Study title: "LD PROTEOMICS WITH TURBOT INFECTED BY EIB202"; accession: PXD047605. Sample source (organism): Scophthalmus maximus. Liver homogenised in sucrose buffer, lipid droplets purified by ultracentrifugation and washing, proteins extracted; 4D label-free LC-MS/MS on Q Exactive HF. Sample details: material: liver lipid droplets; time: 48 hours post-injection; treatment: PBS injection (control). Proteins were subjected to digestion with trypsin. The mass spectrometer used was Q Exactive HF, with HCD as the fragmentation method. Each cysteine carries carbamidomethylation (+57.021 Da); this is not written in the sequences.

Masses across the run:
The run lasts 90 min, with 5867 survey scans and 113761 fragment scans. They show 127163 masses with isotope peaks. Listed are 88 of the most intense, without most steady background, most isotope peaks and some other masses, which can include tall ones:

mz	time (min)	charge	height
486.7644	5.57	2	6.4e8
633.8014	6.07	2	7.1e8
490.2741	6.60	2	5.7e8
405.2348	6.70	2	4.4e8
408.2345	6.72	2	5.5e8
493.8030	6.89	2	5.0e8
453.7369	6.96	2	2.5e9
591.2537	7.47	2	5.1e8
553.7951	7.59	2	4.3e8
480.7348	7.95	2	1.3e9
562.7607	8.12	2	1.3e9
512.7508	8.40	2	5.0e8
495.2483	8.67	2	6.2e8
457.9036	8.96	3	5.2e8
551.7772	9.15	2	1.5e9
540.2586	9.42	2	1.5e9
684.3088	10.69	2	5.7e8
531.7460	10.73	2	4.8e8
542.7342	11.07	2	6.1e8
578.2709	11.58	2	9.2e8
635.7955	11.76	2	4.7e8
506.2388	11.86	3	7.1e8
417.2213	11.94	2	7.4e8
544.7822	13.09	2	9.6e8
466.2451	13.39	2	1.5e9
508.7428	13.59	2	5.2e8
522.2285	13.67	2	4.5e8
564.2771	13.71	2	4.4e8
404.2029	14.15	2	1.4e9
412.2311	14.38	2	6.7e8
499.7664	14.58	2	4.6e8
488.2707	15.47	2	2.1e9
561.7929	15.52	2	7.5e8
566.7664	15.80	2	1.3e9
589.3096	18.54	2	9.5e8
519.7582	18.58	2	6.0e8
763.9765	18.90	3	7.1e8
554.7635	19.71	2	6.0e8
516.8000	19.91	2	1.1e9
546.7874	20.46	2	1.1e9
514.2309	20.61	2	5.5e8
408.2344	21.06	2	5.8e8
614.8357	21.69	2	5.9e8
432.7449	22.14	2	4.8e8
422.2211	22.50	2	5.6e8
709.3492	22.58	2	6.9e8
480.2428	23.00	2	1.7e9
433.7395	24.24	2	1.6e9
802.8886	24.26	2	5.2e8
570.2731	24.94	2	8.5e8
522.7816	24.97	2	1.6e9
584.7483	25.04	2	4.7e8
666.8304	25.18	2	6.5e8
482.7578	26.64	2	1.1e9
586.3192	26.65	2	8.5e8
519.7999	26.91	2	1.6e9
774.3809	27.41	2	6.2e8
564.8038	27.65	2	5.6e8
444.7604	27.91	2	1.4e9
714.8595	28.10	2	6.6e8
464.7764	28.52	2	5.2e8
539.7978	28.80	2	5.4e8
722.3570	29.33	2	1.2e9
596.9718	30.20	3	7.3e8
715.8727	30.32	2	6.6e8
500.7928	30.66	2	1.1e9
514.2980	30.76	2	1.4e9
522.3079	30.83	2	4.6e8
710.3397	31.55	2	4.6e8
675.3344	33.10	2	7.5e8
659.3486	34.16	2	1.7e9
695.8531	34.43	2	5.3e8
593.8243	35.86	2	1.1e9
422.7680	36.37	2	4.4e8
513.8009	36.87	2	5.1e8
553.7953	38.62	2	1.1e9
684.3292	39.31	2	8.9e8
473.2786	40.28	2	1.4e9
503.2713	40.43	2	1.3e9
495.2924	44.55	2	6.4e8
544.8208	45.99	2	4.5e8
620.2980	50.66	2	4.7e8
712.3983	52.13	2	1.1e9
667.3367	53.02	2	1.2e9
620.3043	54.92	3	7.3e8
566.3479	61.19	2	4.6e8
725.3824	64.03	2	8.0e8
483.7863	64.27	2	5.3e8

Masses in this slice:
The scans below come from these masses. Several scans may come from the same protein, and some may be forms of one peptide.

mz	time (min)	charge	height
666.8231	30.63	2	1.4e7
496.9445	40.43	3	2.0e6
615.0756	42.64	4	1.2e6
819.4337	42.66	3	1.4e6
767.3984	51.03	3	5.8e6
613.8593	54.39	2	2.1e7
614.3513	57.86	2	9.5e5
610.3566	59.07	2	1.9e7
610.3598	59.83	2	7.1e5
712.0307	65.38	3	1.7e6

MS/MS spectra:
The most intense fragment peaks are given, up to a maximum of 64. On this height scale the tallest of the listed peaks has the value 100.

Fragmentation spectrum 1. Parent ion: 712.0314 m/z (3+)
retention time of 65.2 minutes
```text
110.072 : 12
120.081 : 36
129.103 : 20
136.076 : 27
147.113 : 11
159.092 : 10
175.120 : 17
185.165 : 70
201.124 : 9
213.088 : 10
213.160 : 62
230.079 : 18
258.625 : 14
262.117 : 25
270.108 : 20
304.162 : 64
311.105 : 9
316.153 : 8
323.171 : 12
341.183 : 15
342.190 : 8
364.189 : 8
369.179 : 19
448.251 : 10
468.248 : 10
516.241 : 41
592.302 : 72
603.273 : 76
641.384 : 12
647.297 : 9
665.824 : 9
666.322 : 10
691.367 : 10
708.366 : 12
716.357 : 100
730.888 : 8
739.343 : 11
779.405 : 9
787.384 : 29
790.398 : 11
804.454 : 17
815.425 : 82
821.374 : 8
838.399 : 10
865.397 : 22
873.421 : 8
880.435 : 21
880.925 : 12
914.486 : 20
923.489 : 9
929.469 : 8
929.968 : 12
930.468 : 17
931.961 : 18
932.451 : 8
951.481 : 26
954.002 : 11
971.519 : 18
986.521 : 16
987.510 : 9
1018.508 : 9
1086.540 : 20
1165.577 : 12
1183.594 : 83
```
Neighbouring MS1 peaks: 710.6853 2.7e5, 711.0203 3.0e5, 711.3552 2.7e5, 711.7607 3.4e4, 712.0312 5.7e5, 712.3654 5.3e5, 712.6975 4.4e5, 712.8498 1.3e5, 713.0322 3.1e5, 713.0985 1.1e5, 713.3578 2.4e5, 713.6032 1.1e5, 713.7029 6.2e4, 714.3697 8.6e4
Marked peaks:
175.120 y1
304.162 y2
516.241 y4
258.625 y4(2+)
603.273 y5
716.357 y6
815.425 y7
914.486 y8
971.519 y9
1086.540 y10
1183.594 y11
592.302 y11(2+)
665.824 y12(2+)
213.160 b2
641.384 b6
804.454 b7
951.481 b8
1165.577 y11-H2O
838.399 y15-H2O(2+)
185.165 a2
923.489 a8
201.124 SL internal
213.088 PN(+0.98) internal
270.108 PN(+0.98)G internal
311.105 YM(+15.99) internal
316.153 LDS internal
364.189 SLY internal
369.179 PN(+0.98)GV internal
468.248 PN(+0.98)GVV internal
136.076 immonium Y
666.322 y12(2+) iso1
Putative peptide: VLLDSLYM(+15.99)PN(+0.98)GVVLSPDER
Assignment confidence: high, 99%
Source protein: Putative adipocyte plasma membrane-associated protein-like (SMAX5B_010586, A0A2U9B3B1)

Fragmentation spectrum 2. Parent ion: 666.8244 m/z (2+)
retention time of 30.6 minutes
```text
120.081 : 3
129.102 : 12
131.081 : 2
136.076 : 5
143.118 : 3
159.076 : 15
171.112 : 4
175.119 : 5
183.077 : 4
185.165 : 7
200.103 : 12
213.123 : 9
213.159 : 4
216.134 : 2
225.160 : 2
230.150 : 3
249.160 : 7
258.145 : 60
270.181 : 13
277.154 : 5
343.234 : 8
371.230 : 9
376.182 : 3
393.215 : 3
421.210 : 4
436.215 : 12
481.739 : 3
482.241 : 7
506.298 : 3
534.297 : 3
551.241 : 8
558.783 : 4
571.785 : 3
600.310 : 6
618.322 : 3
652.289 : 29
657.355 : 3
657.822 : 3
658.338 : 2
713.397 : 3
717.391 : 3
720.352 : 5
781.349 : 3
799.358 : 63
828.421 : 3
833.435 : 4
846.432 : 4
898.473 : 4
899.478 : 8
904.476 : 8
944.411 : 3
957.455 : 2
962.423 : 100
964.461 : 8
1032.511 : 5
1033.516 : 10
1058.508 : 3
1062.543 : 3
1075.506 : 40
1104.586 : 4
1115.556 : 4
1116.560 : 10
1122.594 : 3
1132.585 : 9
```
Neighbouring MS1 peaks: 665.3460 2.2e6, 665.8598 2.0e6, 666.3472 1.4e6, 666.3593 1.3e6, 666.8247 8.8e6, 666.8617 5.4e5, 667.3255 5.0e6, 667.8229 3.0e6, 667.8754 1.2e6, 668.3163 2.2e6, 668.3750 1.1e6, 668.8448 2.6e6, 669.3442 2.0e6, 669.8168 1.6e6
Marked peaks:
175.119 y1
436.215 y4
551.241 y5
652.289 y6
799.358 y7
962.423 y8
1075.506 y9
159.076 b2
258.145 b3
371.230 b4
534.297 b5
781.349 y7-H2O
944.411 y8-H2O
131.081 a2
230.150 a3
343.234 a4
506.298 a5
657.822 prec-H2O(2+)
185.165 VI-CO internal
213.159 VI internal
249.160 IY-CO internal
270.181 GVI internal
277.154 IY internal
120.081 immonium F
136.076 immonium Y
Putative peptide: TGVIYFTDSSSR
Assignment confidence: high, 99%
Source protein: Putative adipocyte plasma membrane-associated protein-like (SMAX5B_010586, A0A2U9B3B1)
Further peaks fit a co-eluting peptide: TAQWEVVTENR/2 at m/z 666.83, with y5 618.322, y6 717.391, y7 846.432, y8 1032.511

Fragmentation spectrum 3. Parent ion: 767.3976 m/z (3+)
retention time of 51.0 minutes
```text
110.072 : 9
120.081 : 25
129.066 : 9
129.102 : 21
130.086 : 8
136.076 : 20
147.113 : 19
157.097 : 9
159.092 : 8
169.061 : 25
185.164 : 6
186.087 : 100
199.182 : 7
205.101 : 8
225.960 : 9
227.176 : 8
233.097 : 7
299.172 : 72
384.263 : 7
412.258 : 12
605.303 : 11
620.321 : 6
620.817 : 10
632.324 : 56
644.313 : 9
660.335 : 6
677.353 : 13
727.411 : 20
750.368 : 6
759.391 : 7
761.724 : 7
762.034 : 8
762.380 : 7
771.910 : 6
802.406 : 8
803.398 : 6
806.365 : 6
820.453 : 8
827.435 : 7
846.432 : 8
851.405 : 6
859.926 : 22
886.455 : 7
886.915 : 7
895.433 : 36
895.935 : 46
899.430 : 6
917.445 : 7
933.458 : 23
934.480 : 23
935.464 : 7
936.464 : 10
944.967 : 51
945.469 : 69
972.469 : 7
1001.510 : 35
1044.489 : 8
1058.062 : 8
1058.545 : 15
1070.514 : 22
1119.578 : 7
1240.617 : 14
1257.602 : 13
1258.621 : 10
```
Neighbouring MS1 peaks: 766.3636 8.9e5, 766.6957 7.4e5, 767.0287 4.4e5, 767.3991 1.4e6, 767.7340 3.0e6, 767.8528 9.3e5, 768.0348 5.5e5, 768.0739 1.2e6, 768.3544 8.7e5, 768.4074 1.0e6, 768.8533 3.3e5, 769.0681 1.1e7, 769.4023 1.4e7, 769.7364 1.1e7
Marked peaks:
147.113 y1
632.324 y6
846.432 y8
933.458 y9
1070.514 y10
1240.617 y12
620.817 y12(2+)
677.353 y13(2+)
802.406 y15(2+)
859.926 y16(2+)
895.433 y17(2+)
944.967 y18(2+)
1001.510 y19(2+)
1058.062 y20(2+)
186.087 b2
299.172 b3
412.258 b4
129.102 y1-H2O
130.086 y1-NH3
750.368 y14-NH3(2+)
851.405 y16-NH3(2+)
886.915 y17-NH3(2+)
936.464 y18-NH3(2+)
169.061 b2-NH3
384.263 a4
761.724 prec-NH3(3+)
199.182 LI-CO internal
227.176 LI internal
110.072 immonium H
136.076 immonium Y
895.935 y17(2+) iso1
945.469 y18(2+) iso1
Putative peptide: GQLIVADSYLGLHSVDPTTGEK
Assignment confidence: high, 99%
Source protein: Putative adipocyte plasma membrane-associated protein-like (SMAX5B_010586, A0A2U9B3B1)

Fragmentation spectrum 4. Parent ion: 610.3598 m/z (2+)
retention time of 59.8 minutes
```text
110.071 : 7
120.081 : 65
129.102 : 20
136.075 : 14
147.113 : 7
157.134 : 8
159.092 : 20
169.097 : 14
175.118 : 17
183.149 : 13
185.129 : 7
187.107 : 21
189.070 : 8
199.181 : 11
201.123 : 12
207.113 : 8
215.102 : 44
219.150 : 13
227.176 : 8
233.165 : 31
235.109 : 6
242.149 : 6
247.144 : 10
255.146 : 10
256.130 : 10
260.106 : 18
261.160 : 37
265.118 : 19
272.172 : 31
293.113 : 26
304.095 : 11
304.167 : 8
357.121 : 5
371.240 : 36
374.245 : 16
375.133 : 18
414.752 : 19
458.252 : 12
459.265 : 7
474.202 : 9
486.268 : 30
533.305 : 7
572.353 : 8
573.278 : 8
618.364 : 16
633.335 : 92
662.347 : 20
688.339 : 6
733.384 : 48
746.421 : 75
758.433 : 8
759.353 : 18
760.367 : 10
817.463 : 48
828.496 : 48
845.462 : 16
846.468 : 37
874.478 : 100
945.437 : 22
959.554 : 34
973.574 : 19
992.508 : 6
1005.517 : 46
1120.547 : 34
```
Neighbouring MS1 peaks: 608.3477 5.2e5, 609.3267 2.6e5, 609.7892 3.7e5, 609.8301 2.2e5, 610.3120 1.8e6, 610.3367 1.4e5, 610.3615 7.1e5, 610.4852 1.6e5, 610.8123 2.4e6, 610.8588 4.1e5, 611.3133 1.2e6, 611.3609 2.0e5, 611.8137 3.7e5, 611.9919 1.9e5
Marked peaks:
175.118 y1
533.305 y5
662.347 y6
733.384 y7
846.468 y8
959.554 y9
261.160 b2
374.245 b3
233.165 a2
120.081 immonium F
Putative peptide: FLLLAETSIGR
Assignment confidence: fairly high, 90%
Source protein: Putative adipocyte plasma membrane-associated protein-like (SMAX5B_010586, A0A2U9B3B1)
Further peaks fit a co-eluting peptide: VDMGALFDVPR/2 at m/z 610.31, with b2 215.102, y2 272.172, y3 371.240, b5 474.202, y4 486.268, y5 633.335, y6 746.421, y8 874.478, y9 1005.517, y10 1120.547

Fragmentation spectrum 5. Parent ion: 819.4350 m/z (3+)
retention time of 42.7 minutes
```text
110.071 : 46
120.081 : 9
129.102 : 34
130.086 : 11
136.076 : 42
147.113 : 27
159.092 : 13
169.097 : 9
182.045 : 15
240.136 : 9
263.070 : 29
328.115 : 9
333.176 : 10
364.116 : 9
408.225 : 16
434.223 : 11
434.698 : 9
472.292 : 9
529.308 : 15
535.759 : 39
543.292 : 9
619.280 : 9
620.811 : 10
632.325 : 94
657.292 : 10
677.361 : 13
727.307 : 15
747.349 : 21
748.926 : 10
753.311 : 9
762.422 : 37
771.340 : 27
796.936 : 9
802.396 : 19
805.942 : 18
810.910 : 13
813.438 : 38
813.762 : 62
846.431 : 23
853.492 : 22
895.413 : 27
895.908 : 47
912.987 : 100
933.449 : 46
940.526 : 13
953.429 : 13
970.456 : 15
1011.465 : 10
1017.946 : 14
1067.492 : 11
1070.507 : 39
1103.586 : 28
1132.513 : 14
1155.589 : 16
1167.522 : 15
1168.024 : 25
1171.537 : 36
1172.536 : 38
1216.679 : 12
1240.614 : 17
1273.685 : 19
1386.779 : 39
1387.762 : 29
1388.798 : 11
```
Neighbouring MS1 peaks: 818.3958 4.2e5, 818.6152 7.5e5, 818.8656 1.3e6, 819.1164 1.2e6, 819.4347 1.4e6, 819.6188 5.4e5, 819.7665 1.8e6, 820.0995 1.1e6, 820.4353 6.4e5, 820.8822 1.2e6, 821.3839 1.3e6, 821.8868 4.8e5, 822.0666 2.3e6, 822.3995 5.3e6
Against scan 3, this peptide measures about 156.11 Da heavier. Shared peaks include scan 3's y6, y8, y9, y10, y12, y12(2+), y13(2+) and y15(2+).
Marked peaks:
147.113 y1
333.176 y3
434.223 y4
632.325 y6
747.349 y7
846.431 y8
933.449 y9
1070.507 y10
535.759 y10(2+)
1240.614 y12
620.811 y12(2+)
677.361 y13(2+)
802.396 y15(2+)
853.492 b8
940.526 b9
1103.586 b10
1216.679 b11
1273.685 b12
1386.779 b13
762.422 b14(2+)
805.942 b15(2+)
912.987 b17(2+)
1155.589 b22(2+)
129.102 y1-H2O
130.086 y1-NH3
543.292 b10-H2O(2+)
796.936 b15-H2O(2+)
813.438 prec-H2O(3+)
813.762 prec-NH3(3+)
110.071 immonium H
136.076 immonium Y
Putative peptide: RGQLIVADSYLGLHSVDPTTGEK
Assignment confidence: high, 99%
Source protein: Putative adipocyte plasma membrane-associated protein-like (SMAX5B_010586, A0A2U9B3B1)
Further peaks fit a co-eluting peptide: DM(+15.99)TPPVNPAAEVEDPDDYKPEDWDERPK/4 at m/z 818.61, with b2 263.070, b3 364.116, y4 529.308, b6 657.292, y9 1171.537

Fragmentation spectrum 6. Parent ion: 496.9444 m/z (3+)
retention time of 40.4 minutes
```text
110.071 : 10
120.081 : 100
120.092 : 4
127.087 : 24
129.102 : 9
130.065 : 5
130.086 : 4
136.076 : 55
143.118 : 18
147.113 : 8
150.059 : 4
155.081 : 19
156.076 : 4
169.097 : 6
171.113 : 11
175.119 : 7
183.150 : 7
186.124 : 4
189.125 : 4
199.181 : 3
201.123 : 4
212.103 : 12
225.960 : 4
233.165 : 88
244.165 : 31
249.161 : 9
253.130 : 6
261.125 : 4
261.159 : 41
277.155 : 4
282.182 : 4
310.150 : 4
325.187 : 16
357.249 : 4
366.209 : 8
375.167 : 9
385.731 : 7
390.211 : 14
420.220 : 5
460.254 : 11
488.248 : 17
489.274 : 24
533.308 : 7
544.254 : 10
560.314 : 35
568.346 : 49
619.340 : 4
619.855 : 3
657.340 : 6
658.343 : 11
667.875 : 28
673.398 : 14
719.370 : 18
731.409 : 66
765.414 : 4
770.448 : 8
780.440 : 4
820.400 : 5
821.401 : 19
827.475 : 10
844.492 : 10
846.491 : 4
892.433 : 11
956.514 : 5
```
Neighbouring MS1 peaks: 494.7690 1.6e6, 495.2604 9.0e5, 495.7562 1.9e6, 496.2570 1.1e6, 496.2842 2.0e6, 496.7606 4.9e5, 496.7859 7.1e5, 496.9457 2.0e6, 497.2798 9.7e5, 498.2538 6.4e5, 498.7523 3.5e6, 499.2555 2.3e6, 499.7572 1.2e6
Marked peaks:
175.119 y1
390.211 y3
489.274 y4
560.314 y5
673.398 y6
770.448 y7
385.731 y7(2+)
827.475 y8
956.514 y9
619.340 y12(2+)
667.875 y13(2+)
155.081 b2
420.220 b5
533.308 b6
719.370 b8
127.087 a2
282.182 PAL internal
Putative peptide: GPPPALEGPLAVNTR
Assignment confidence: high, 99%
Source protein: Putative adipocyte plasma membrane-associated protein-like (SMAX5B_010586, A0A2U9B3B1)
Further peaks fit a co-eluting peptide: FLYPNIPK/2 at m/z 496.28, with y1 147.113, y2 244.165, b2 261.159, y3 357.249, y5 568.346, y6 731.409, y7 844.492

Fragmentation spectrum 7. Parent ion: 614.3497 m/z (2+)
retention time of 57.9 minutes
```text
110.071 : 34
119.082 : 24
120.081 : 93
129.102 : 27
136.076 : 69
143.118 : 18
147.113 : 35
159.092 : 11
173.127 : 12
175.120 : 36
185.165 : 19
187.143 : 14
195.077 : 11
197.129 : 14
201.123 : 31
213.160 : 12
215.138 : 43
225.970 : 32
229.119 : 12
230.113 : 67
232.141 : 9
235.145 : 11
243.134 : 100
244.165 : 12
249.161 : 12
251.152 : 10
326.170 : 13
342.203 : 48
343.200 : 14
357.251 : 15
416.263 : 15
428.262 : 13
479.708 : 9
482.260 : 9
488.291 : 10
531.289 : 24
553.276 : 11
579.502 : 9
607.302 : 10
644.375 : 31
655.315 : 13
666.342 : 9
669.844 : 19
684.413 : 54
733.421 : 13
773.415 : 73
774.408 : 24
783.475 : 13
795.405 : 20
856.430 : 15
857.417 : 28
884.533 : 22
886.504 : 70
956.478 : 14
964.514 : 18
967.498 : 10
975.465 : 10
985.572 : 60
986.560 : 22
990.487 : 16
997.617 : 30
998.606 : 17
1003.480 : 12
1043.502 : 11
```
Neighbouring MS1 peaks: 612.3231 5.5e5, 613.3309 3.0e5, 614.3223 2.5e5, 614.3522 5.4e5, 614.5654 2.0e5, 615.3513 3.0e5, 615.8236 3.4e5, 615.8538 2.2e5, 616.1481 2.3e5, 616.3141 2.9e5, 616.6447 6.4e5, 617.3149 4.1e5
Marked peaks:
175.120 y1
232.141 y2
416.263 y4
531.289 y5
644.375 y6
773.415 y7
886.504 y8
985.572 y9
243.134 b2
342.203 b3
215.138 a2
Putative peptide: LEVIELN(+0.98)ALGR
Assignment confidence: high, 99%
Source protein: Putative adipocyte plasma membrane-associated protein-like (SMAX5B_010586, A0A2U9B3B1)

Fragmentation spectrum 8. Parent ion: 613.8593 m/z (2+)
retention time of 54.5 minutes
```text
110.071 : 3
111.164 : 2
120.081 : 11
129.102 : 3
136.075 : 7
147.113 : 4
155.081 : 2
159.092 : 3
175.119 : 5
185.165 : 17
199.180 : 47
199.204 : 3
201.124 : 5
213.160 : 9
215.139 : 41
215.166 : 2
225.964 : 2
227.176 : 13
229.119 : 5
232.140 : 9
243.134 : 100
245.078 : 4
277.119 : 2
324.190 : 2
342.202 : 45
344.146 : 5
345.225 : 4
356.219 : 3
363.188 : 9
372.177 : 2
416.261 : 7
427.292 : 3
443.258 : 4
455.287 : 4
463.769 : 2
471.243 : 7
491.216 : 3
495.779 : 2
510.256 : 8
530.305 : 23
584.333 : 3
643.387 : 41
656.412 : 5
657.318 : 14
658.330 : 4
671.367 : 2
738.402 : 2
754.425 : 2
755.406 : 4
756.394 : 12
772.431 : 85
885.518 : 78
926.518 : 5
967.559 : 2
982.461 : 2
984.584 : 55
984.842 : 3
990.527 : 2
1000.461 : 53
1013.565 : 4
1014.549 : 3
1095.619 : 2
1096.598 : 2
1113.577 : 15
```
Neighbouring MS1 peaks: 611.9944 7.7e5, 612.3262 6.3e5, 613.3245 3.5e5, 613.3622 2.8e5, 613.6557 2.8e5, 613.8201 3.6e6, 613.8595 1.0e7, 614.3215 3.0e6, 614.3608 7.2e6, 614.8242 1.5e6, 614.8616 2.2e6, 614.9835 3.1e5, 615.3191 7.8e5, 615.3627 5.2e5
Against scan 7, the neutral mass is about 0.98 Da lighter. Shared peaks include scan 7's b2, b3, y1, y2 and y4. Moved by the same mass: that scan's y5 to 530.305, y6 to 643.387, y7 to 772.431, y8 to 885.518, y9 to 984.584.
Marked peaks:
175.119 y1
232.140 y2
345.225 y3
416.261 y4
530.305 y5
643.387 y6
772.431 y7
885.518 y8
443.258 y8(2+)
984.584 y9
243.134 b2
342.202 b3
455.287 b4
584.333 b5
754.425 y7-H2O
755.406 y7-NH3
967.559 y9-NH3
1095.619 y10-H2O
1096.598 y10-NH3
324.190 b3-H2O
215.139 a2
427.292 a4
185.165 VI-CO internal
201.124 EV-CO internal
213.160 VI internal
229.119 EV internal
356.219 IEL internal
Putative peptide: LEVIELNALGR
Assignment confidence: high, 99%
Source protein: Putative adipocyte plasma membrane-associated protein-like (SMAX5B_010586, A0A2U9B3B1)
Further peaks fit a co-eluting peptide: LLDEVFFSEK/2 at m/z 613.82, with y1 147.113, b2 227.176, y3 363.188, b4 471.243, y4 510.256, y6 756.394, y8 1000.461

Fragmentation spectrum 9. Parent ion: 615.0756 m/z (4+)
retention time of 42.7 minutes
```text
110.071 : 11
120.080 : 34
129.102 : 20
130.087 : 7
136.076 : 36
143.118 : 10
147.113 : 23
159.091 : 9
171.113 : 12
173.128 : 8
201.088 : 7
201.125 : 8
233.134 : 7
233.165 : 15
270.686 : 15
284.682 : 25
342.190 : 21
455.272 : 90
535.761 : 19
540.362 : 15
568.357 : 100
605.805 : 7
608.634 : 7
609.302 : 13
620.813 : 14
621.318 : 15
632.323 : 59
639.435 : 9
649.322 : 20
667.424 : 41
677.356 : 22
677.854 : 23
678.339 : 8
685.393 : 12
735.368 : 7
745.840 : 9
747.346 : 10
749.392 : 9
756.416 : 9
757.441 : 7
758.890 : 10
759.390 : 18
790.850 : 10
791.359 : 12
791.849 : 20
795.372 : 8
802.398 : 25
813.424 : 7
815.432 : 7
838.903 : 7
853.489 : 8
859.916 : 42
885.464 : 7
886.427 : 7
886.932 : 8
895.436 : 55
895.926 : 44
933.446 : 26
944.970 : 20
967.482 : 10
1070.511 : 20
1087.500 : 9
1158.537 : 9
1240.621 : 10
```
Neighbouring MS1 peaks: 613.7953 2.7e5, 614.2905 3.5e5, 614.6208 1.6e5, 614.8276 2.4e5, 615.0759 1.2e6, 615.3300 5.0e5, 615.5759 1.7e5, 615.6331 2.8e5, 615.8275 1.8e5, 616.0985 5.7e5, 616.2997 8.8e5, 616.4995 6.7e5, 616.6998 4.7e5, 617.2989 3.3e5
Marked peaks:
147.113 y1
632.323 y6
747.346 y7
933.446 y9
1070.511 y10
535.761 y10(2+)
1240.621 y12
620.813 y12(2+)
677.356 y13(2+)
758.890 y14(2+)
802.398 y15(2+)
859.916 y16(2+)
895.436 y17(2+)
944.970 y18(2+)
342.190 b3
455.272 b4
568.357 b5
284.682 b5(2+)
667.424 b6
853.489 b8
129.102 y1-H2O
130.087 y1-NH3
886.427 y17-H2O(2+)
886.932 y17-NH3(2+)
540.362 a5
639.435 a6
143.118 VA-CO internal
171.113 VA internal
110.071 immonium H
136.076 immonium Y
621.318 y12(2+) iso1
677.854 y13(2+) iso1
759.390 y14(2+) iso1
Putative peptide: RGQLIVADSYLGLHSVDPTTGEK at M+1
Assignment confidence: high, 99%
Source protein: Putative adipocyte plasma membrane-associated protein-like (SMAX5B_010586, A0A2U9B3B1)

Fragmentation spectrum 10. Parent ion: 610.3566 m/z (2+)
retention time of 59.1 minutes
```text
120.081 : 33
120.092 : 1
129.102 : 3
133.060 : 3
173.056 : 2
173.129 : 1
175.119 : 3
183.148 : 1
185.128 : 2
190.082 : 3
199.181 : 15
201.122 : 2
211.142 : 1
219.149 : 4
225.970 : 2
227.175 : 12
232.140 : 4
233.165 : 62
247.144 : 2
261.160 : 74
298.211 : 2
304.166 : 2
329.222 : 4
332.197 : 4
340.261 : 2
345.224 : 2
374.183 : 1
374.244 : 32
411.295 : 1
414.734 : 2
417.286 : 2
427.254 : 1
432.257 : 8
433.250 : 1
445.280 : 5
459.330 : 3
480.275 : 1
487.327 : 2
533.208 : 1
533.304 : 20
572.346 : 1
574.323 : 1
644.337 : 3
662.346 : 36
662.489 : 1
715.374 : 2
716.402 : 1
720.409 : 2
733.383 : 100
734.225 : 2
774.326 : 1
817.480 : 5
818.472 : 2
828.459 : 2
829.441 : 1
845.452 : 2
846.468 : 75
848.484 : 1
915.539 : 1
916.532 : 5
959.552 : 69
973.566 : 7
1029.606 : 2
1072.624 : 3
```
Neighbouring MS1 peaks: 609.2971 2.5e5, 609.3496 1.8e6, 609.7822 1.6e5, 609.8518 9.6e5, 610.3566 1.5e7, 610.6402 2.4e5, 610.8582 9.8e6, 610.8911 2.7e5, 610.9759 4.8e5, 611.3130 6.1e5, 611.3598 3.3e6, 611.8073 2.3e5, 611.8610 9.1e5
Same precursor as scan 4. Recurring here: that scan's b2, b3, y1, y5, y6, y7, y8 and y9.
Marked peaks:
175.119 y1
232.140 y2
345.224 y3
432.257 y4
533.304 y5
662.346 y6
733.383 y7
846.468 y8
959.552 y9
480.275 y9(2+)
261.160 b2
374.244 b3
487.327 b4
644.337 y6-H2O
715.374 y7-H2O
828.459 y8-H2O
829.441 y8-NH3
414.734 y8-H2O(2+)
233.165 a2
459.330 a4
173.129 SI-CO internal
185.128 LA internal
199.181 LL-CO internal
201.122 SI internal
227.175 LL internal
298.211 LLA internal
340.261 LLL internal
411.295 LLLA internal
427.254 LLAE internal
120.081 immonium F
Putative peptide: FLLLAETSIGR
Assignment confidence: high, 99%
Source protein: Putative adipocyte plasma membrane-associated protein-like (SMAX5B_010586, A0A2U9B3B1)

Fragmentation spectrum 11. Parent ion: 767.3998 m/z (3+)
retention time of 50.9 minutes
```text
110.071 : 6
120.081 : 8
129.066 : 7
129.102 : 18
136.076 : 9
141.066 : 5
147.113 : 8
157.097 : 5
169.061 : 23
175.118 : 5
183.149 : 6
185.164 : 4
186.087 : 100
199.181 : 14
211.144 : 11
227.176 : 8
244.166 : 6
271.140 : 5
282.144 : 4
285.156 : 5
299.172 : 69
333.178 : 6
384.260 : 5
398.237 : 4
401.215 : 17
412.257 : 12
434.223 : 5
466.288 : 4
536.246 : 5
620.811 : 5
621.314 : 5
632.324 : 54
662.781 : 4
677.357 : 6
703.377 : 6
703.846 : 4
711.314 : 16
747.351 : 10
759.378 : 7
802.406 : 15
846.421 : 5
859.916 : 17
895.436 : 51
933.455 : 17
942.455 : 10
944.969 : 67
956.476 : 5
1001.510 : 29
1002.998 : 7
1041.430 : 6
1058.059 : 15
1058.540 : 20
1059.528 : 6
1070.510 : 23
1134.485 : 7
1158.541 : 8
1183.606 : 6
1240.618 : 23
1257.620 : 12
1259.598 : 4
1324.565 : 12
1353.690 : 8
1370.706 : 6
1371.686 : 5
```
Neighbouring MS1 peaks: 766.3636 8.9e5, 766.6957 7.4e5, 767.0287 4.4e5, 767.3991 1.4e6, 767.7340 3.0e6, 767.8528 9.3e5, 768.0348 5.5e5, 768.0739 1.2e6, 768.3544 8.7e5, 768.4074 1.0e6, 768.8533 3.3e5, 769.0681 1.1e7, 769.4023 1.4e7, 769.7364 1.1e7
The same precursor as scan 3 and at about the same time. Shared peaks include scan 3's y12(2+), y13(2+), y15(2+), y16(2+), y17(2+), y18(2+), y19(2+) and y20(2+).
Marked peaks:
147.113 y1
333.178 y3
434.223 y4
632.324 y6
747.351 y7
846.421 y8
933.455 y9
1070.510 y10
1183.606 y11
1240.618 y12
620.811 y12(2+)
1353.690 y13
677.357 y13(2+)
802.406 y15(2+)
859.916 y16(2+)
895.436 y17(2+)
944.969 y18(2+)
1001.510 y19(2+)
1058.059 y20(2+)
186.087 b2
299.172 b3
412.257 b4
129.102 y1-H2O
169.061 b2-NH3
282.144 b3-NH3
384.260 a4
199.181 LI-CO internal
227.176 LI internal
110.071 immonium H
136.076 immonium Y
621.314 y12(2+) iso1
Putative peptide: GQLIVADSYLGLHSVDPTTGEK
Assignment confidence: high, 99%
Source protein: Putative adipocyte plasma membrane-associated protein-like (SMAX5B_010586, A0A2U9B3B1)

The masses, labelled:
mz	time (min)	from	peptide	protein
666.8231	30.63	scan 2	TGVIYFTDSSSR	Putative adipocyte plasma membrane-associated protein-like (A0A2U9B3B1)
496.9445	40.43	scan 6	GPPPALEGPLAVNTR	Putative adipocyte plasma membrane-associated protein-like (A0A2U9B3B1)
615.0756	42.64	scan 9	RGQLIVADSYLGLHSVDPTTGEK at M+1	Putative adipocyte plasma membrane-associated protein-like (A0A2U9B3B1)
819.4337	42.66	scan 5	RGQLIVADSYLGLHSVDPTTGEK	Putative adipocyte plasma membrane-associated protein-like (A0A2U9B3B1)
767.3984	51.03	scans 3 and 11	GQLIVADSYLGLHSVDPTTGEK	Putative adipocyte plasma membrane-associated protein-like (A0A2U9B3B1)
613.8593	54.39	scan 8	LEVIELNALGR	Putative adipocyte plasma membrane-associated protein-like (A0A2U9B3B1)
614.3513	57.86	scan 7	LEVIELN(+0.98)ALGR	Putative adipocyte plasma membrane-associated protein-like (A0A2U9B3B1)
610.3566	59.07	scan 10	FLLLAETSIGR	Putative adipocyte plasma membrane-associated protein-like (A0A2U9B3B1)
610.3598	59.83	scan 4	FLLLAETSIGR	Putative adipocyte plasma membrane-associated protein-like (A0A2U9B3B1)
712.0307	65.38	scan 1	VLLDSLYM(+15.99)PN(+0.98)GVVLSPDER	Putative adipocyte plasma membrane-associated protein-like (A0A2U9B3B1)

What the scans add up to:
- Scans 1, 2, 3, 4, 5, 6, 7, 8, 9, 10 and 11: 7 peptides of Putative adipocyte plasma membrane-associated protein-like (SMAX5B_010586, A0A2U9B3B1). These scans cover residues 368-382, 460-482, 509-520, 528-538 and 551-580 of its 714 residues.